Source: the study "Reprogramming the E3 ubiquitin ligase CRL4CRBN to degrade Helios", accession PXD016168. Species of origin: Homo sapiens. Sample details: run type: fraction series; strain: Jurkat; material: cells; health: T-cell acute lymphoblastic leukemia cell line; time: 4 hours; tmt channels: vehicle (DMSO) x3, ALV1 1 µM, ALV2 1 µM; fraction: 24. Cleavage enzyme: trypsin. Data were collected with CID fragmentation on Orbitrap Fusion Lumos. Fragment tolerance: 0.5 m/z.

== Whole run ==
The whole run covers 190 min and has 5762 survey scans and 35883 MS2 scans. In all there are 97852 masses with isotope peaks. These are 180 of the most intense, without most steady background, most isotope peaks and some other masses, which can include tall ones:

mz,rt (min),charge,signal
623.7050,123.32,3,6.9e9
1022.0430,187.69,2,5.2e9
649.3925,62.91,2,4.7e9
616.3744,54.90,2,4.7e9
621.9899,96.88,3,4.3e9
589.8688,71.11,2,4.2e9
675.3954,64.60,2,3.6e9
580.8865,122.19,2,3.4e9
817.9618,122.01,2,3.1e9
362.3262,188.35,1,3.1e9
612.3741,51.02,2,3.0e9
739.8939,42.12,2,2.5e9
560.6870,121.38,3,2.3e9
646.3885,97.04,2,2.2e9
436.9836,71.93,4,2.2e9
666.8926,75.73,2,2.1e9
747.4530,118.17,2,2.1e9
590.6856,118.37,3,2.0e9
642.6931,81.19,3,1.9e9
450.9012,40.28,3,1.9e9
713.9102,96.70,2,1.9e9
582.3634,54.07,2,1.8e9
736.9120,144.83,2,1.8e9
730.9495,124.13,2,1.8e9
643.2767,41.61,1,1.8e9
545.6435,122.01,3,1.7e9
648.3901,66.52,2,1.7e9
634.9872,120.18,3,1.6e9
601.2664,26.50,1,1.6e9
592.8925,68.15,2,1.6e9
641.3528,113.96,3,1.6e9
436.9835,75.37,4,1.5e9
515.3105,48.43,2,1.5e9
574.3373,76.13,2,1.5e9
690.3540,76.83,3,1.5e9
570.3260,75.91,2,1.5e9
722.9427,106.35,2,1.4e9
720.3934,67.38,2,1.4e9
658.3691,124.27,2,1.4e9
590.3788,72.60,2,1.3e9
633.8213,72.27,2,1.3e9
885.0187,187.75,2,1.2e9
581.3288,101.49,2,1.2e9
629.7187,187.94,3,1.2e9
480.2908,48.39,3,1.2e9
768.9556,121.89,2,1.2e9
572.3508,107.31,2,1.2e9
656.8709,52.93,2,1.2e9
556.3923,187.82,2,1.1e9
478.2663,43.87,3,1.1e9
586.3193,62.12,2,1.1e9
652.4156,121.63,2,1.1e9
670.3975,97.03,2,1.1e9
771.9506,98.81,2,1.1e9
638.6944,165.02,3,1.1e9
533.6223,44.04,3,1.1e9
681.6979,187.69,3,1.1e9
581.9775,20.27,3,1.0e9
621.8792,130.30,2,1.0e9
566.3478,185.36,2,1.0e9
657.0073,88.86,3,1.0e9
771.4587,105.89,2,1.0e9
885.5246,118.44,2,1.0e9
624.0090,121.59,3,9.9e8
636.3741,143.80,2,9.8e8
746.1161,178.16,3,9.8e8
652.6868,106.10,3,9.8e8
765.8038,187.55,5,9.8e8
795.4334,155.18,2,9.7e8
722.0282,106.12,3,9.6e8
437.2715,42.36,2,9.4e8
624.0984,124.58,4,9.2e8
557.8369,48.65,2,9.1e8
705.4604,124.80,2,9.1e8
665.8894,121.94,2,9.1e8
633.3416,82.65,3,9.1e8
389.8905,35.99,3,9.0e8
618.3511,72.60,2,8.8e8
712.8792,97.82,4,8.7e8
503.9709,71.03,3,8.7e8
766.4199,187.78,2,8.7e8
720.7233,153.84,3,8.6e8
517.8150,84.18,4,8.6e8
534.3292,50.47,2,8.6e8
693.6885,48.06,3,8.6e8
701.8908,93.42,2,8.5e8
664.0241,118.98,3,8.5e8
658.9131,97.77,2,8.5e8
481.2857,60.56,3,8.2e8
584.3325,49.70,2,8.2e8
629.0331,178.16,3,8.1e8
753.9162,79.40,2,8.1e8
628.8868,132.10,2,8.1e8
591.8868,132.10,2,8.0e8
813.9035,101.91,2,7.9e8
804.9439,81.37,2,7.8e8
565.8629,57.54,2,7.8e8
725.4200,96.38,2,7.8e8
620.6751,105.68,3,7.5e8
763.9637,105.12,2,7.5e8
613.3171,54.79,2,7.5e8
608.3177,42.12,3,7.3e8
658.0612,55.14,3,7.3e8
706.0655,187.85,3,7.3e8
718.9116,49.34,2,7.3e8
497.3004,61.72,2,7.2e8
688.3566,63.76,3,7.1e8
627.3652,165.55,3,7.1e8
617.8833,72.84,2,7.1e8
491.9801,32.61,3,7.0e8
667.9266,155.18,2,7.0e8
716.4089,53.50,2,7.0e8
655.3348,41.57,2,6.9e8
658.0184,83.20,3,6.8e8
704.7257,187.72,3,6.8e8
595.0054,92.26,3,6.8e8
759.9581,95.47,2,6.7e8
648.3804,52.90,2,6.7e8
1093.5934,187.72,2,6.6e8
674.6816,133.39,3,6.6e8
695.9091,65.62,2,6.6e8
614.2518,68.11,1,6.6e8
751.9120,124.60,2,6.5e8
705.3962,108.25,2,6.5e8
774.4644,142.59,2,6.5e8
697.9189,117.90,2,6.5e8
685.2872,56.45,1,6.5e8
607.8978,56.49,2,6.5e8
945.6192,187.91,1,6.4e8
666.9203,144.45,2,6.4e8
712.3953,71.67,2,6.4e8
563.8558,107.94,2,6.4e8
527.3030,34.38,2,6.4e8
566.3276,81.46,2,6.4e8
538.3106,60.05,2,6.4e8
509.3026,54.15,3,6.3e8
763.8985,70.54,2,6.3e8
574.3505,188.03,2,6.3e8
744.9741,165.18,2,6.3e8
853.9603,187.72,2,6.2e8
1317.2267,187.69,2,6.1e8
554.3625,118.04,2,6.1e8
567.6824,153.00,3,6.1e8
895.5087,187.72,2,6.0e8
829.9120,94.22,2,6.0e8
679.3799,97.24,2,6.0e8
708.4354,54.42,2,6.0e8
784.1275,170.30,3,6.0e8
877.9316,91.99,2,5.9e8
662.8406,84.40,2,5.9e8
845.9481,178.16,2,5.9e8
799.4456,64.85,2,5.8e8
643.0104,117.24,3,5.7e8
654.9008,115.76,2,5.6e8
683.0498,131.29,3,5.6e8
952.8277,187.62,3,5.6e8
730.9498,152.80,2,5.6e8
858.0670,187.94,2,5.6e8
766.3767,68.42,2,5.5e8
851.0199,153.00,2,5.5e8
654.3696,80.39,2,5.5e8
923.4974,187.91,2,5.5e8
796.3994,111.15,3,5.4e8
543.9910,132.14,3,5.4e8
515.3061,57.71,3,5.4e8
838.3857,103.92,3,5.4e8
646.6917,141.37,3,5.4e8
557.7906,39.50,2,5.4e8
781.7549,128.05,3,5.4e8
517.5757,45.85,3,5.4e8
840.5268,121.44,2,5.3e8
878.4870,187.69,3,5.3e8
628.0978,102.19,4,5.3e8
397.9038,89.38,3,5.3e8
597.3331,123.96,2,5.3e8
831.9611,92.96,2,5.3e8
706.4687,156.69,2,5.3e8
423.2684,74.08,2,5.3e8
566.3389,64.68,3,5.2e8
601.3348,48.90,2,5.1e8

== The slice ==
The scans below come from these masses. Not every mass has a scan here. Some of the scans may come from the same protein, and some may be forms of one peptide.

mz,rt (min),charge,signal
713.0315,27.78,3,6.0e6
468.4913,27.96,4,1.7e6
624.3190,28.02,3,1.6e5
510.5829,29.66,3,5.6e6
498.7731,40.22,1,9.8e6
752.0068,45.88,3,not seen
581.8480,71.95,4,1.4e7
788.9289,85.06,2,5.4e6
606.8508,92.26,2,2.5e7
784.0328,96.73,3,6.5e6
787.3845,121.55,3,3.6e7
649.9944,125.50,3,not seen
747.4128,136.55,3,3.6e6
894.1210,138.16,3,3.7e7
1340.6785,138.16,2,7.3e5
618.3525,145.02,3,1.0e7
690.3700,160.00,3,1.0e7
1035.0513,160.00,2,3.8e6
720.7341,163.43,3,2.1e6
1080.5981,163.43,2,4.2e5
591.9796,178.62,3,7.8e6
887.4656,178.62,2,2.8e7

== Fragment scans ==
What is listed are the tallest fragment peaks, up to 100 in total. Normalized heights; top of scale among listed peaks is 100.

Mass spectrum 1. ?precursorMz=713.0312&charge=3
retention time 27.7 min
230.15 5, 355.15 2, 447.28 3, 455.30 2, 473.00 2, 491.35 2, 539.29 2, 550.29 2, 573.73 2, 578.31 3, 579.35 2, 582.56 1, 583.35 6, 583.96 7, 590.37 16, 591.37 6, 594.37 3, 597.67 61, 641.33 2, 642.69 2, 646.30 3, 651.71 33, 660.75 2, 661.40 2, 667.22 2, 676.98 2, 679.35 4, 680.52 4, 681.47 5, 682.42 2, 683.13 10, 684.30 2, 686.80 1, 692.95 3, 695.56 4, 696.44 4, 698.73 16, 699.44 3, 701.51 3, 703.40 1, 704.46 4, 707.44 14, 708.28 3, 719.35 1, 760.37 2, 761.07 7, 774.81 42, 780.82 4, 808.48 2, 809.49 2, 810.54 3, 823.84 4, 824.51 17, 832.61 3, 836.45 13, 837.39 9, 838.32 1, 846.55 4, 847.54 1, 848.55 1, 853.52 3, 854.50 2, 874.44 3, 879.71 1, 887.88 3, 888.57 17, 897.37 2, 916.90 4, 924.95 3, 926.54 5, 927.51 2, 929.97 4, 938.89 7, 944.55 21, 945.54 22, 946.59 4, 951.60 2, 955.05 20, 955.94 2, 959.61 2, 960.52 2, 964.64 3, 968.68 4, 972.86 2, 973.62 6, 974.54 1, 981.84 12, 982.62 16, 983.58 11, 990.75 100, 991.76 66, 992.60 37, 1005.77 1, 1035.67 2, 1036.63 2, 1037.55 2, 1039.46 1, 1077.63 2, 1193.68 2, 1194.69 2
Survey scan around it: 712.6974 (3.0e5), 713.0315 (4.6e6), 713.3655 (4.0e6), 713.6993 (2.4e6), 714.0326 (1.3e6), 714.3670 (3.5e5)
Candidate sequences: {"(tmt)-GC(cam)MEEK(tmt)PQEVQTSR": "firm"}
Peak assignments:
447.28,b2
491.35,y4
550.29,a3
578.31,b3
590.37,y5
591.37,y5 M+1
597.67,b6(2+)
651.71,y9(2+)
774.81,b9(2+)
836.45,b5
944.55,y8
981.84,b13(2+)

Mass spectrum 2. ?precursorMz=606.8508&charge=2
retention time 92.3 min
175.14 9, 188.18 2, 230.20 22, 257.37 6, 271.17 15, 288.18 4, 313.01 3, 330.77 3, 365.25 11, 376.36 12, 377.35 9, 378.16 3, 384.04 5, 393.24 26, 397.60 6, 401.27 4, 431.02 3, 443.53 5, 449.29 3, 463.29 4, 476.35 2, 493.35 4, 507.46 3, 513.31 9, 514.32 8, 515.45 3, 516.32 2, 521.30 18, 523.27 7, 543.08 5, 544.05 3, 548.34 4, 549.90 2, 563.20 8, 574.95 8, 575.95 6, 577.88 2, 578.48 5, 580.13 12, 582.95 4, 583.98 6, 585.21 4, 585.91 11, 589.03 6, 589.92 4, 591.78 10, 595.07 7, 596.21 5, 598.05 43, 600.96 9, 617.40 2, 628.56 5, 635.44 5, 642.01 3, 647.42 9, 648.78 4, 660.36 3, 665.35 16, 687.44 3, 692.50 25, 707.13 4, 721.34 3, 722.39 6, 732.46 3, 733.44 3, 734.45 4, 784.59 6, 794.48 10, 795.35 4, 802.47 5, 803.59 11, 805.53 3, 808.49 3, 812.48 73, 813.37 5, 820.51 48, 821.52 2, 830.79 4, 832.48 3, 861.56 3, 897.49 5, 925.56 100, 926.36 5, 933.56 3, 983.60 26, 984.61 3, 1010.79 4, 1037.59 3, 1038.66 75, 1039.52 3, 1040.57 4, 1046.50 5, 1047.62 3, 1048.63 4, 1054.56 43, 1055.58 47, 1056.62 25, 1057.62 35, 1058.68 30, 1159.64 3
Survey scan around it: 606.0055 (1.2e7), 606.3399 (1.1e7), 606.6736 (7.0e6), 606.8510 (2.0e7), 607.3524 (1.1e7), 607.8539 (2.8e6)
Candidate sequences: {"(tmt)-YQGSFILR": "firm"}
Peak assignments:
175.14,y1
271.17,y2-17
288.18,y2
365.25,a1
393.24,b1
401.27,y3
493.35,a2
521.30,b2
548.34,y4
578.48,b3
598.05,parent-18(2+)
617.40,y5-18
635.44,y5
647.42,b4-18
665.35,b4
692.50,y6
794.48,b5-18
802.47,y7-18
812.48,b5
813.37,b5 M+1
820.51,y7
821.52,y7 M+1
925.56,b6
926.36,b6 M+1
1038.66,b7
1039.52,b7 M+1

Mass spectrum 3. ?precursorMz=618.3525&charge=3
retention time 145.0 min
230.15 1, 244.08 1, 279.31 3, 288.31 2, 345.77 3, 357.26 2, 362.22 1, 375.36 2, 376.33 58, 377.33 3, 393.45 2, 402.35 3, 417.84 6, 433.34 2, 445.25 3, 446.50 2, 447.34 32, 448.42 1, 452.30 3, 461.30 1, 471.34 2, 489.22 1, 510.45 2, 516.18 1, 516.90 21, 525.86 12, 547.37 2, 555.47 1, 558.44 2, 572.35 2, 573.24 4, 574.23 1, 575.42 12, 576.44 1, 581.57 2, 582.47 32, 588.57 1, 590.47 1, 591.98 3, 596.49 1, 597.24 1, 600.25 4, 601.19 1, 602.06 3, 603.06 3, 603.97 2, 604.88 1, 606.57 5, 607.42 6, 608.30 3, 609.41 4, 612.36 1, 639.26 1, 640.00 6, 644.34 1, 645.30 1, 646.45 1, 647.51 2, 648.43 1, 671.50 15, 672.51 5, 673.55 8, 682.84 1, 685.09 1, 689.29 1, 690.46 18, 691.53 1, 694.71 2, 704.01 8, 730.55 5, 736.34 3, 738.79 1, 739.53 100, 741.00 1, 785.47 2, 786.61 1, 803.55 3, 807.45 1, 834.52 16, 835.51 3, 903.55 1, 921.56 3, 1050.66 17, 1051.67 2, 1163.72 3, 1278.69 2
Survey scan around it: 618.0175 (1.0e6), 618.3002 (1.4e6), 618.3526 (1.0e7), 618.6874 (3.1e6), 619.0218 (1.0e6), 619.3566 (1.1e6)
Candidate sequences: {"(tmt)-LQTVYSELDQAK(tmt)": "firm"}
Peak assignments:
288.31,y3(2+)
345.77,y4(2+)
376.33,y1
377.33,y1 M+1
402.35,y5(2+)
447.34,y2
448.42,y2 M+1
452.30,b6-18(2+)
510.45,y7(2+)
516.90,b7-18(2+)
525.86,b7(2+)
558.44,y3-17
575.42,y3
576.44,y3 M+1
582.47,b8(2+)
591.98,y8(2+)
640.00,b9(2+)
671.50,b4
690.46,y4
691.53,y4 M+1
704.01,b10(2+)
730.55,b11-18(2+)
739.53,b11(2+)
803.55,y5
834.52,b5
835.51,b5 M+1
921.56,b6
1050.66,b7
1051.67,b7 M+1
1163.72,b8
1278.69,b9

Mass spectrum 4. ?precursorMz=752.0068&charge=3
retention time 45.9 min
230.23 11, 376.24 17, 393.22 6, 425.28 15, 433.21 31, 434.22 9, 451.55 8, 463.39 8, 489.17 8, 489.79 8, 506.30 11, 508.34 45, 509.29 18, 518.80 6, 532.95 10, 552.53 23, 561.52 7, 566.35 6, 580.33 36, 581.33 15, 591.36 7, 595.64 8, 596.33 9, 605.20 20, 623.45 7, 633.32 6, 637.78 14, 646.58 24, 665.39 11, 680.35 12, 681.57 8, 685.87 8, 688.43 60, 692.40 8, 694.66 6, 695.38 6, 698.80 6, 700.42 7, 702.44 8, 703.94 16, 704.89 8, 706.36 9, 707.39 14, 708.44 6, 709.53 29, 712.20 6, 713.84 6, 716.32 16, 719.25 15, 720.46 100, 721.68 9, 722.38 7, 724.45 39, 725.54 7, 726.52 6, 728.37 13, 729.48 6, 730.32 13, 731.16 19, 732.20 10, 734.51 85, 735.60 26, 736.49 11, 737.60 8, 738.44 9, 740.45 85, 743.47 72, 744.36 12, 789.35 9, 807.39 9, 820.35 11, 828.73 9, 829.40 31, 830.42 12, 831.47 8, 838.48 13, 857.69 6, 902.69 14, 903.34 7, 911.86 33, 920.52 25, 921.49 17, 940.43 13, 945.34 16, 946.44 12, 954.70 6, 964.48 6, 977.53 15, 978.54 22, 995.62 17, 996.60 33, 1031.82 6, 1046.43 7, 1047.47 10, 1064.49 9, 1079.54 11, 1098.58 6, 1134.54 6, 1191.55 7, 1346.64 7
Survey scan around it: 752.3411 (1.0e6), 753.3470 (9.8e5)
Candidate sequences: {"(tmt)-NDSSSSLGSGSTDSYFGSNR": "firm"}
Peak assignments:
376.24,y3
433.21,y4
434.22,y4 M+1
552.53,b10-18(2+)
561.52,b10(2+)
580.33,y5
581.33,y5 M+1
633.32,b4
646.58,b12-18(2+)
692.40,a5
702.44,b5-18
703.94,b13-18(2+)
720.46,b5
724.45,y14(2+)
743.47,y6
744.36,y6 M+1
789.35,b6-18
807.39,b6
830.42,y7
831.47,y7 M+1
902.69,b16-18(2+)
911.86,b16(2+)
920.52,b7
921.49,b7 M+1
945.34,y8
946.44,y8 M+1
977.53,b8
1046.43,y9
1064.49,b9
1191.55,b11-17

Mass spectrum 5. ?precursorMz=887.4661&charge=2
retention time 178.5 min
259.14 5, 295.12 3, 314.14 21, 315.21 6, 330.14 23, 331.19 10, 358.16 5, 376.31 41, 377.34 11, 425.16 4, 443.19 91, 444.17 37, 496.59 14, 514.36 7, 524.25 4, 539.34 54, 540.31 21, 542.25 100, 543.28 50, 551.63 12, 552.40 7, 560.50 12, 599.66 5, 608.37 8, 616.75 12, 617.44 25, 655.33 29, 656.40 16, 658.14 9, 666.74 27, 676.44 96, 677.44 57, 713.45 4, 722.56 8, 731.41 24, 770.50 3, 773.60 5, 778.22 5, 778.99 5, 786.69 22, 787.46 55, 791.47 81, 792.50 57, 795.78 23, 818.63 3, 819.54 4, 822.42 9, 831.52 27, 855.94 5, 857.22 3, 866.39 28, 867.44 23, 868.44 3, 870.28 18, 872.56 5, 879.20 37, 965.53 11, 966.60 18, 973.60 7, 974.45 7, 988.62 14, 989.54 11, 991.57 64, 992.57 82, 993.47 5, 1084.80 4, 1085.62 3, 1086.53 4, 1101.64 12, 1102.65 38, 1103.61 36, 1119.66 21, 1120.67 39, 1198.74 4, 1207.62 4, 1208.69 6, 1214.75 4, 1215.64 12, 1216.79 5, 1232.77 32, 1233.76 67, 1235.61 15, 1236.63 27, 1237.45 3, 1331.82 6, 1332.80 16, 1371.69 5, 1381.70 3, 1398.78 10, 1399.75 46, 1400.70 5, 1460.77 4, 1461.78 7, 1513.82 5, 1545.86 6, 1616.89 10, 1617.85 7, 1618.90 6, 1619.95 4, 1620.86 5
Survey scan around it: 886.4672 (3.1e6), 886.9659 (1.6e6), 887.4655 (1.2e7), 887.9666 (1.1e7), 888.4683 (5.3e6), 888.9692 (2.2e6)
Candidate sequences: {"(ac)-AAEEVLQTVDHYK(tmt)": "firm"}
Peak assignments:
314.14,b3
376.31,y1
377.34,y1 M+1
425.16,b4-18
443.19,b4
444.17,b4 M+1
496.59,y6(2+)
514.36,a5
524.25,b5-18
539.34,y2
540.31,y2 M+1
542.25,b5
560.50,y7(2+)
655.33,b6
656.40,b6 M+1
666.74,y9(2+)
676.44,y3
786.69,y11-18(2+)
791.47,y4
795.78,y11(2+)
866.39,b8-18
872.56,y5-18
965.53,b9-18
966.60,b9-17
973.60,y6-18
991.57,y6
1101.64,y7-18
1102.65,y7-17
1119.66,y7
1207.62,a11
1214.75,y8-18
1215.64,y8-17
1216.79,y8-17 M+1
1232.77,y8
1235.61,b11
1331.82,y9
1381.70,b12-17
1398.78,b12
1460.77,y10

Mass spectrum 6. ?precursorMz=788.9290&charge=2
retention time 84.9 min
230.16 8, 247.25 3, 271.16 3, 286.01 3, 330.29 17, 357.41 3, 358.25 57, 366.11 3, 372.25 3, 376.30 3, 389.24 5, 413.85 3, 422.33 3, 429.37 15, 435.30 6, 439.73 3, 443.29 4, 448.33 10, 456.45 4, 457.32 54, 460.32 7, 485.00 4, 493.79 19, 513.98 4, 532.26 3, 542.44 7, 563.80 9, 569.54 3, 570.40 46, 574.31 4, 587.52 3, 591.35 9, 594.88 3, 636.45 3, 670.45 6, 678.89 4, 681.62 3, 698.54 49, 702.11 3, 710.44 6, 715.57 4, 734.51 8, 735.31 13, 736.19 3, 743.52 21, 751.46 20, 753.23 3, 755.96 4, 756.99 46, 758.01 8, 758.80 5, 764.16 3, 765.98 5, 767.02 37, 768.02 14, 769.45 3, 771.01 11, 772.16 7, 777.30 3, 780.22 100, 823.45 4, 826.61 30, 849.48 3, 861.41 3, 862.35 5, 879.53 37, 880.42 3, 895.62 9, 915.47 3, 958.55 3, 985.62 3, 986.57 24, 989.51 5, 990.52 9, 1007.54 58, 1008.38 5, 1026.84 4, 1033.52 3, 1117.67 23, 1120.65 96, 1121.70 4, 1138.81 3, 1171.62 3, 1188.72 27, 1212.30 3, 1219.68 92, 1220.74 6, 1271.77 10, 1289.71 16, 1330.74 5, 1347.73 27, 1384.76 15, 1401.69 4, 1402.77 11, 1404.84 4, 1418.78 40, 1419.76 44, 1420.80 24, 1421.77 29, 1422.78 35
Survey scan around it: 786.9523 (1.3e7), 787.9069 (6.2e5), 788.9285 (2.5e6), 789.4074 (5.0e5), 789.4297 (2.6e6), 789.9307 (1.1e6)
Candidate sequences: {"(tmt)-QVLQQC(cam)MATLR": "firm"}
Peak assignments:
271.16,y2-17
330.29,a1
358.25,b1
372.25,y3-17
376.30,y6(2+)
389.24,y3
429.37,a2
443.29,y4-17
457.32,b2
460.32,y4
542.44,a3
570.40,b3
574.31,y5-17
591.35,y5
670.45,a4
681.62,b4-17
698.54,b4
734.51,y6-17
751.46,y6
780.22,parent-18(2+)
826.61,b5
861.41,y7-18
879.53,y7
880.42,y7 M+1
986.57,b6
989.51,y8-18
990.52,y8-17
1007.54,y8
1008.38,y8 M+1
1117.67,b7
1120.65,y9
1121.70,y9 M+1
1171.62,b8-17
1188.72,b8
1219.68,y10
1220.74,y10 M+1
1271.77,b9-18
1289.71,b9
1384.76,b10-18
1402.77,b10

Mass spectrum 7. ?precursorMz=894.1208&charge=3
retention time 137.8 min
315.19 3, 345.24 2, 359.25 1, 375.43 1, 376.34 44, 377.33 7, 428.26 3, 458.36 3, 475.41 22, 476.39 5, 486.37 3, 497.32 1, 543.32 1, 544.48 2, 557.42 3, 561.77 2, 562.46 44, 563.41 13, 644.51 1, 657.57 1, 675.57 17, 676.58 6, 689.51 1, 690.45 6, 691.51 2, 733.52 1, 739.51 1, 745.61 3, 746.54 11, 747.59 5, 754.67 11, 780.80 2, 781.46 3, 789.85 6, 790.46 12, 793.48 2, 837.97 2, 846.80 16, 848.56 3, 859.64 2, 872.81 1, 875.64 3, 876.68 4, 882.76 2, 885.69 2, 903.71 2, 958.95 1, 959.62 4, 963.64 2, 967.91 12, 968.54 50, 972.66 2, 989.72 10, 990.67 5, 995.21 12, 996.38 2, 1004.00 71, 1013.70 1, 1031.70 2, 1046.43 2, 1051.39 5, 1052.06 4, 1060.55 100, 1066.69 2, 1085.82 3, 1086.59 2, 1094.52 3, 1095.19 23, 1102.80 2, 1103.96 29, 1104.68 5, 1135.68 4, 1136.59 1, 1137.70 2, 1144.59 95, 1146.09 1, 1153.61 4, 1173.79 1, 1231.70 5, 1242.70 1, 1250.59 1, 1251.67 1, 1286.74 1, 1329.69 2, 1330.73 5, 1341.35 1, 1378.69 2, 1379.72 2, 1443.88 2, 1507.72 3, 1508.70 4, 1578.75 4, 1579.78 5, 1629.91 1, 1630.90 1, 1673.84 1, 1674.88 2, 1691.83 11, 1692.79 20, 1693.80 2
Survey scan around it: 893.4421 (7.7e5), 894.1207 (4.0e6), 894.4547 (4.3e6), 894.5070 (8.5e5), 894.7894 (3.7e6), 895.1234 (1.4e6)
Candidate sequences: {"(tmt)-AGGAGFGTDGDDQEAINEAISVK(tmt)": "firm"}
Peak assignments:
376.34,y1
377.33,y1 M+1
475.41,y2
476.39,y2 M+1
486.37,b4
544.48,y3-18
562.46,y3
563.41,y3 M+1
675.57,y4
676.58,y4 M+1
690.45,b6
691.51,b6 M+1
746.54,y5
754.67,b14(2+)
789.85,b15(2+)
846.80,b16(2+)
848.56,b8
859.64,y14(2+)
875.64,y6
903.71,b17(2+)
967.91,b18(2+) or y16(2+)
989.72,y7
990.67,y7 M+1
1103.96,b21(2+)
1135.68,b11
1136.59,b11 M+1
1250.59,b12
1378.69,b13
1507.72,b14
1578.75,b15
1691.83,b16

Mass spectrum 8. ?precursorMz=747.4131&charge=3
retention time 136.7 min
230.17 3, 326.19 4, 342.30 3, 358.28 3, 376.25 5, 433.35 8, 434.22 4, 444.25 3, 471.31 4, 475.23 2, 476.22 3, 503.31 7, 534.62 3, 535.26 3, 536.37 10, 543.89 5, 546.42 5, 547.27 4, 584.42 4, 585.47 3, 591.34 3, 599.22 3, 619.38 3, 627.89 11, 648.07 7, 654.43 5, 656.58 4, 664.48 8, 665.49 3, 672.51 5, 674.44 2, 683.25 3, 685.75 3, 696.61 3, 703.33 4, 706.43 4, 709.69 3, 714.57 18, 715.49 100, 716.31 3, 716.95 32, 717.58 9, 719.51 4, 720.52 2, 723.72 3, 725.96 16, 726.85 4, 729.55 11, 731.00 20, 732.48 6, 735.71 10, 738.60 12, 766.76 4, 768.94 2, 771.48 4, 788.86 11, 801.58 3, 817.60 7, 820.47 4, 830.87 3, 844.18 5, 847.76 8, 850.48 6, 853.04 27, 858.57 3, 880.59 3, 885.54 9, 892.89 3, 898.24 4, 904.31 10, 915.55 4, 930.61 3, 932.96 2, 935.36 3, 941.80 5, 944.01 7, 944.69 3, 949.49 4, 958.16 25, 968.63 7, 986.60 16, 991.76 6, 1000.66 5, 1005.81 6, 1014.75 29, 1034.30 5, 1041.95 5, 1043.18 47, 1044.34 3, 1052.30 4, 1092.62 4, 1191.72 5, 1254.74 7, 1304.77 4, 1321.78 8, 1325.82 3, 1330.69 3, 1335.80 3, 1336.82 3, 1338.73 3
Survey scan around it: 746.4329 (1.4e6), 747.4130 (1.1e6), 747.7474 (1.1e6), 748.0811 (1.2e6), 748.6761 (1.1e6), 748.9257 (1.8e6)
Candidate sequences: {"(tmt)-LIESVSQPLENHGAPIIGH": "firm"}
Peak assignments:
326.19,y3
536.37,y5
627.89,y12(2+)
664.48,y7
665.49,y7 M+1
672.51,b4
735.71,y14(2+)
771.48,b5
788.86,b12(2+)
801.58,y8
853.04,b14(2+)
858.57,b6
915.55,y9
958.16,b16(2+)
968.63,b7-18
986.60,b7
1014.75,b17(2+)
1043.18,b18(2+)
1254.74,y12
1325.82,b10

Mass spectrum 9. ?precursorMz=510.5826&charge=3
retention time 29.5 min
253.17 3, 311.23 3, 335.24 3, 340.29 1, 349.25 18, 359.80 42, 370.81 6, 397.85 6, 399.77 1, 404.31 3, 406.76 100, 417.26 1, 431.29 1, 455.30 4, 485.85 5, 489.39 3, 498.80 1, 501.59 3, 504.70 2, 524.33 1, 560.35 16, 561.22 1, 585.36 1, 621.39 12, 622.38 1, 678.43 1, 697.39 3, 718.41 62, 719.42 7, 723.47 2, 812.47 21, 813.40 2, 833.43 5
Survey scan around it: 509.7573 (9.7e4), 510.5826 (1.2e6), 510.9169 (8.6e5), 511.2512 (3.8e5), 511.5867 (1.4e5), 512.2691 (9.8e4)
Candidate sequences: {"(tmt)-NSEHDPPYWR": "firm"}
Peak assignments:
311.23,y4(2+)
349.25,b4(2+)
359.80,y5(2+)
397.85,b5-18(2+)
406.76,b5(2+)
455.30,b6(2+)
485.85,y7(2+)
560.35,b3
561.22,b3 M+1
621.39,y4
622.38,y4 M+1
697.39,b4
718.41,y5
719.42,y5 M+1
812.47,b5
813.40,b5 M+1
833.43,y6

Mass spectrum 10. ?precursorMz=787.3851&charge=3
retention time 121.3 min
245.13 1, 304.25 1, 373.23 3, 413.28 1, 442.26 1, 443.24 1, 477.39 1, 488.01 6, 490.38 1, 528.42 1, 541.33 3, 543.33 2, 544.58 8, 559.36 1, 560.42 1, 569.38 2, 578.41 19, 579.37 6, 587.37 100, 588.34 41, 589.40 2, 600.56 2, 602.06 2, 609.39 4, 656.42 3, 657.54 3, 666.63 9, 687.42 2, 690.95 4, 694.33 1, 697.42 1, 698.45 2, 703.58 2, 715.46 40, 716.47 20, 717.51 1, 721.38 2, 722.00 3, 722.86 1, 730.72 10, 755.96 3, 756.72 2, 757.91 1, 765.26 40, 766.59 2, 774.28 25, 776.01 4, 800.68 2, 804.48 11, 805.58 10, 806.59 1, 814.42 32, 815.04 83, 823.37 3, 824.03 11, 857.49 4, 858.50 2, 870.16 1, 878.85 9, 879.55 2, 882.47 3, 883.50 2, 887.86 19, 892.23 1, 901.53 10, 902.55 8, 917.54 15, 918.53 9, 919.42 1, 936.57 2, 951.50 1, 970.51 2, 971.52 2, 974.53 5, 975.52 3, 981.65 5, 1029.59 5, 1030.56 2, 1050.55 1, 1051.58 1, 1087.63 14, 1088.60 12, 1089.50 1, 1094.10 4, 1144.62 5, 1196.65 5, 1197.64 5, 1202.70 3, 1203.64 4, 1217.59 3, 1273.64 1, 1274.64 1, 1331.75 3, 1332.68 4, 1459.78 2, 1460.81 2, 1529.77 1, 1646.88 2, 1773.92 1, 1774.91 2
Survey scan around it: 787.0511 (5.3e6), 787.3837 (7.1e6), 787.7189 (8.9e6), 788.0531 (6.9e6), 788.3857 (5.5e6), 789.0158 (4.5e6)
Candidate sequences: {"(tmt)-C(cam)STPELGLDEQSVQPWER": "firm"}
Peak assignments:
578.41,b3
579.37,b3 M+1
587.37,y4
588.34,y4 M+1
666.63,b10(2+)
698.45,y5-17
715.46,y5
716.47,y5 M+1
721.38,b11-18(2+)
730.72,b11(2+)
765.26,b12-18(2+)
774.28,b12(2+)
804.48,b5
814.42,y6
878.85,b14-18(2+) or b14-17(2+)
887.86,b14(2+)
901.53,y7
902.55,y7 M+1
917.54,b6
918.53,b6 M+1
974.53,b7
975.52,b7 M+1
1029.59,y8
1030.56,y8 M+1
1087.63,b8
1088.60,b8 M+1
1202.70,b9
1273.64,y10
1331.75,b10
1459.78,b11
1460.81,b11 M+1
1773.92,b14

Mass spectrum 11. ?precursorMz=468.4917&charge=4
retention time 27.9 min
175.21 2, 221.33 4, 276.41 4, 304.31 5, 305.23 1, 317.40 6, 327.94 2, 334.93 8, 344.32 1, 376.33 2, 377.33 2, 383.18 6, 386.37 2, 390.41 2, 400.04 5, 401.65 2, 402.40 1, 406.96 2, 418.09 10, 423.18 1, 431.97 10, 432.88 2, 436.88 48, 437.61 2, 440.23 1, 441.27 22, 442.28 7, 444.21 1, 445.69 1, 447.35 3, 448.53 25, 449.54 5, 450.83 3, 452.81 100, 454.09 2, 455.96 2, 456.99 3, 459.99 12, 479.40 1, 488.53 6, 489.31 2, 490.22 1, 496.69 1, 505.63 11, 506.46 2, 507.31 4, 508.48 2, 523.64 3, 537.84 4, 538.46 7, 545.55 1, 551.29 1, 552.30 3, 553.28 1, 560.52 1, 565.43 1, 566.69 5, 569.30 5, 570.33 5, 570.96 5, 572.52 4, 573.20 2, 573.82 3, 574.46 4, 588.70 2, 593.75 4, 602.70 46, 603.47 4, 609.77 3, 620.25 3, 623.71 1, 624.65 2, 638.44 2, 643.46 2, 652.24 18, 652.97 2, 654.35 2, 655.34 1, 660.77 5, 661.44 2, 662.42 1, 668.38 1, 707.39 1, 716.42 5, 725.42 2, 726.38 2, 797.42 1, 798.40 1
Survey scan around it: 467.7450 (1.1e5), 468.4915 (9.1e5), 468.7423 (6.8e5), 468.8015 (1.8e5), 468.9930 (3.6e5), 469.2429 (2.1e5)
Candidate sequences: {"(tmt)-NYM(ox)AHLVEVQHER": "firm"}
Peak assignments:
175.21,y1
304.31,y2
431.97,b5(2+)
441.27,y3
442.28,y3 M+1
448.53,y7(2+)
505.63,y8(2+)
507.31,b2
569.30,y4
602.70,b8(2+)
652.24,b9(2+)
725.42,b4

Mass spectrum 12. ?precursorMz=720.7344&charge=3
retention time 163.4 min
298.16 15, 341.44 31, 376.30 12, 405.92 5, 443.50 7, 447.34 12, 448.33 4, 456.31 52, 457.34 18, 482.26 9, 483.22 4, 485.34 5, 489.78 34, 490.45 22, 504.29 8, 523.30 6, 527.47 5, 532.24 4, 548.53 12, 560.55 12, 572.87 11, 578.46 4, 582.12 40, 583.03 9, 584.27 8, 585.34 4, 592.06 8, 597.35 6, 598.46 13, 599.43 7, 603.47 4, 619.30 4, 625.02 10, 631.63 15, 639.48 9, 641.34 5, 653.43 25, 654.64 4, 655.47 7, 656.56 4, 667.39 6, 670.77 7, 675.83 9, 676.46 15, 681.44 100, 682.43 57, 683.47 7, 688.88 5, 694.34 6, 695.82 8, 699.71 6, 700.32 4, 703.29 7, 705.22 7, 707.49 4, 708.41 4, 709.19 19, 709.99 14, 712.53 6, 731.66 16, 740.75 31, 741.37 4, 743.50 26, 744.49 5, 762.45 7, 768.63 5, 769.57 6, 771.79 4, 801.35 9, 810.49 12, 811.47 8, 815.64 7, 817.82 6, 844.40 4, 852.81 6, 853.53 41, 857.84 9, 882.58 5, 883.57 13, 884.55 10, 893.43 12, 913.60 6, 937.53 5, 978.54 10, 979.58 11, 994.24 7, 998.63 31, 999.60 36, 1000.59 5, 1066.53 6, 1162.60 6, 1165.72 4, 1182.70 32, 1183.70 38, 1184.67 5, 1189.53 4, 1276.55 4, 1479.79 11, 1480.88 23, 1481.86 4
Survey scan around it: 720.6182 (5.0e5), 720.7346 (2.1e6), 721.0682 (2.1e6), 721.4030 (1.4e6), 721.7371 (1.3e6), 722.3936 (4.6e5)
Candidate sequences: {"(tmt)-LAALGLDDPSPAEPGAPALR": "firm"}
Peak assignments:
341.44,y7(2+)
456.31,y4
485.34,b3
489.78,y10(2+)
527.47,y5
548.53,b9(2+)
572.87,y12-18(2+)
582.12,y12(2+)
592.06,b10(2+)
598.46,b4
599.43,b4 M+1
631.63,b11-18(2+)
639.48,y13(2+)
655.47,b5
656.56,b5 M+1
675.83,b12(2+)
681.44,y7
682.43,y7 M+1
731.66,b13-18(2+)
740.75,b13(2+)
768.63,b6
810.49,y8
811.47,y8 M+1
883.57,b7
978.54,y10
998.63,b8
1162.60,y12
1182.70,b10
1479.79,b13

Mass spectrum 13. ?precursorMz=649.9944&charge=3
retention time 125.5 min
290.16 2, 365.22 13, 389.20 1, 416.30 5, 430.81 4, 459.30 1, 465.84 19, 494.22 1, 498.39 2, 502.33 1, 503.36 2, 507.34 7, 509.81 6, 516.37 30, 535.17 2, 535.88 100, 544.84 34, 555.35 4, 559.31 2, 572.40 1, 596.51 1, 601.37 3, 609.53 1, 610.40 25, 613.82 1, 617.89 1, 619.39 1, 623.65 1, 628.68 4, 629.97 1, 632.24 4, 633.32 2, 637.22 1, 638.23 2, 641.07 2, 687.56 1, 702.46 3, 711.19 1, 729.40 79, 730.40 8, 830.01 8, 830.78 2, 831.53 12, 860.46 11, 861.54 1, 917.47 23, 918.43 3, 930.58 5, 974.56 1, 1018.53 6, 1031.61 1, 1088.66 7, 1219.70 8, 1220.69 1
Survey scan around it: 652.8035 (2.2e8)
Candidate sequences: {"(tmt)-EPVFEVTGMPENVDR": "firm"}
Peak assignments:
290.16,y2
365.22,y6(2+)
416.30,b5(2+)
430.81,y7(2+)
465.84,b6(2+)
507.34,b7-18(2+)
509.81,y9(2+)
516.37,b7(2+)
535.88,b8-18(2+)
544.84,b8(2+)
555.35,b3
559.31,y10(2+)
601.37,b9-18(2+)
610.40,b9(2+)
632.24,y5
633.32,y5 M+1
702.46,b4
729.40,y6
730.40,y6 M+1
830.01,b13(2+)
831.53,b5
860.46,y7
861.54,y7 M+1
917.47,y8
918.43,y8 M+1
930.58,b6
1018.53,y9
1031.61,b7
1088.66,b8
1219.70,b9
1220.69,b9 M+1

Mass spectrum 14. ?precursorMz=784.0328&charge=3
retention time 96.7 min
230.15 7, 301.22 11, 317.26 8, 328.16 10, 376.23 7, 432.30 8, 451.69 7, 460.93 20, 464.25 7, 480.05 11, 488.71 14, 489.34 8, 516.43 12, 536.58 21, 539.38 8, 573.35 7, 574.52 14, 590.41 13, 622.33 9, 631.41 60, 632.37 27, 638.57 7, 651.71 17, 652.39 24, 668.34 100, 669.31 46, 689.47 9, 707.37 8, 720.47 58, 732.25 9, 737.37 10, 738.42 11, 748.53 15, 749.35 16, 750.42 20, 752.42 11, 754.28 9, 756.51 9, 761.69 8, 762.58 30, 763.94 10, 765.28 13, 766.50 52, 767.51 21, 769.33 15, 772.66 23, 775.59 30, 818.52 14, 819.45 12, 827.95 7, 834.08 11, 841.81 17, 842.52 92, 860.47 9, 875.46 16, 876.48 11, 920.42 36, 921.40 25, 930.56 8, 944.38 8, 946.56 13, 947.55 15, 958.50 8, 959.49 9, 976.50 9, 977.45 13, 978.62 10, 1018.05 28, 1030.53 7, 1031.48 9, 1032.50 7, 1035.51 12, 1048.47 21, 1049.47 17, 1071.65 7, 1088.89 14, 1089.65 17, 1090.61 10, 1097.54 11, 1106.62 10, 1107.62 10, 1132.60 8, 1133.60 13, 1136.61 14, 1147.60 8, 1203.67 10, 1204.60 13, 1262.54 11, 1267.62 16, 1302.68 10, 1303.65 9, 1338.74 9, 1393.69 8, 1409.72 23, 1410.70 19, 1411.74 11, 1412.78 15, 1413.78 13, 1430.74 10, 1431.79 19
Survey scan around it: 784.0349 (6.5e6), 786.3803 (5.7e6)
Candidate sequences: {"(tmt)-SPGC(cam)PFTLNVQHN(deam)GFC(cam)ER": "good"}
Peak assignments:
317.26,b1
460.93,y7(2+)
464.25,y3
574.52,y9(2+)
631.41,y10(2+) or b4
668.34,y5
669.31,y5 M+1
738.42,y12(2+)
775.59,b12-18(2+)
860.47,y14(2+)
875.46,b6
876.48,b6 M+1
920.42,y7
921.40,y7 M+1
958.50,b7-18
976.50,b7
1030.53,y8-18
1031.48,y8-17
1032.50,y8-17 M+1
1048.47,y8
1049.47,y8 M+1
1071.65,b8-18
1089.65,b8
1090.61,b8 M+1
1147.60,y9
1203.67,b9
1302.68,b10
1303.65,b10 M+1
1412.78,b11-18
1413.78,b11-18 M+1
1430.74,b11

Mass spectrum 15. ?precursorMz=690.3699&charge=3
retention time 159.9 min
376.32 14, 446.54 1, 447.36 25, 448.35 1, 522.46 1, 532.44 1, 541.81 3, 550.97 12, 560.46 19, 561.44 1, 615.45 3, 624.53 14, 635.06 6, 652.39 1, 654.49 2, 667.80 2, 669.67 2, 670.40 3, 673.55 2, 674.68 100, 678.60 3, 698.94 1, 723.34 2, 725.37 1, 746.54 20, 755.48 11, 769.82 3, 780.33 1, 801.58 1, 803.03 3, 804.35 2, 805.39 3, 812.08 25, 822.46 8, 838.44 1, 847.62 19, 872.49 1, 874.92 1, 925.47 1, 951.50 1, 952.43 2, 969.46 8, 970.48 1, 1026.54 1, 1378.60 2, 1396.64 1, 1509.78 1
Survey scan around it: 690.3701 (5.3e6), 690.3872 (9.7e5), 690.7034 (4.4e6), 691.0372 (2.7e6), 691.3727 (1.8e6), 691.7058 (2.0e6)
Candidate sequences: {"LYNTC(cam)AVFGPDGTLLAK(tmt)": "firm"}
Peak assignments:
376.32,y1
447.36,y2
448.35,y2 M+1
541.81,y9-18(2+)
550.97,y9(2+)
560.46,y3
561.44,y3 M+1
615.45,y10-18(2+)
624.53,y10(2+)
673.55,y4
723.34,b6
746.54,b14-18(2+)
755.48,b14(2+)
803.03,b15-18(2+)
805.39,b7-17
812.08,b15(2+)
822.46,b7
847.62,b16(2+)
952.43,b8-17
969.46,b8
970.48,b8 M+1
1026.54,b9
1396.64,b13
1509.78,b14

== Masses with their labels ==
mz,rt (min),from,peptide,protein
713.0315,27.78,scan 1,(tmt)-GC(cam)MEEK(tmt)PQEVQTSR,SIRT1
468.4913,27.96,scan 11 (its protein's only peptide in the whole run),(tmt)-NYM(ox)AHLVEVQHER,INTS1 (rests on one peptide)
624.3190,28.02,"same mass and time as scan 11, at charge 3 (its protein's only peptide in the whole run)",(tmt)-NYM(ox)AHLVEVQHER,INTS1 (rests on one peptide)
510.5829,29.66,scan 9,(tmt)-NSEHDPPYWR,MOGS
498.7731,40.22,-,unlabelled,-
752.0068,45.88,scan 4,(tmt)-NDSSSSLGSGSTDSYFGSNR,MEX3C
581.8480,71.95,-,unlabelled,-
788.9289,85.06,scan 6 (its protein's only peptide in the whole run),(tmt)-QVLQQC(cam)MATLR,KDM1B (rests on one peptide)
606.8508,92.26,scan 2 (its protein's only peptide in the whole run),(tmt)-YQGSFILR,EARS2 (rests on one peptide)
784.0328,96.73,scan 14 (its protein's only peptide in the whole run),(tmt)-SPGC(cam)PFTLNVQHN(deam)GFC(cam)ER,TNFAIP3 (rests on one peptide)
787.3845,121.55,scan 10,(tmt)-C(cam)STPELGLDEQSVQPWER,KANSL1
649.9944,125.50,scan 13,(tmt)-EPVFEVTGMPENVDR,MEX3C (or a close relative)
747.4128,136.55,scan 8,(tmt)-LIESVSQPLENHGAPIIGH,KANSL1
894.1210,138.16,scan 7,(tmt)-AGGAGFGTDGDDQEAINEAISVK(tmt),SIRT1
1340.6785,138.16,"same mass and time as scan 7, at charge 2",(tmt)-AGGAGFGTDGDDQEAINEAISVK(tmt),SIRT1
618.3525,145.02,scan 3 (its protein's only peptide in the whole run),(tmt)-LQTVYSELDQAK(tmt),TRAIP (rests on one peptide)
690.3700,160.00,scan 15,LYNTC(cam)AVFGPDGTLLAK(tmt),NIT2
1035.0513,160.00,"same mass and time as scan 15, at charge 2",LYNTC(cam)AVFGPDGTLLAK(tmt),NIT2
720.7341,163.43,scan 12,(tmt)-LAALGLDDPSPAEPGAPALR,MEX3C
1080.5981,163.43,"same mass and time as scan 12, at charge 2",(tmt)-LAALGLDDPSPAEPGAPALR,MEX3C
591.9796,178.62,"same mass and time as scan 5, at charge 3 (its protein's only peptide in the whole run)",(ac)-AAEEVLQTVDHYK(tmt),BICD1 (rests on one peptide)
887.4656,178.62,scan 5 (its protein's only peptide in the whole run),(ac)-AAEEVLQTVDHYK(tmt),BICD1 (rests on one peptide)

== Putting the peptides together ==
- Scans 1 and 7: 2 peptides of NAD-dependent protein deacetylase sirtuin-1 (SIRT1, Q96EB6). These scans cover residues 573-586 and 712-734 of its 747 residues.
- Scans 4, 12 and 13: 3 peptides of RNA-binding E3 ubiquitin-protein ligase MEX3C (MEX3C, Q5U5Q3). These scans cover residues 52-71, 368-382 and 444-463 of its 659 residues. 1 of the peptides could also come from a close relative.
- Scans 8 and 10: 2 peptides of KAT8 regulatory NSL complex subunit 1 (KANSL1, Q7Z3B3). These scans cover residues 511-529 and 1020-1037 of its 1105 residues.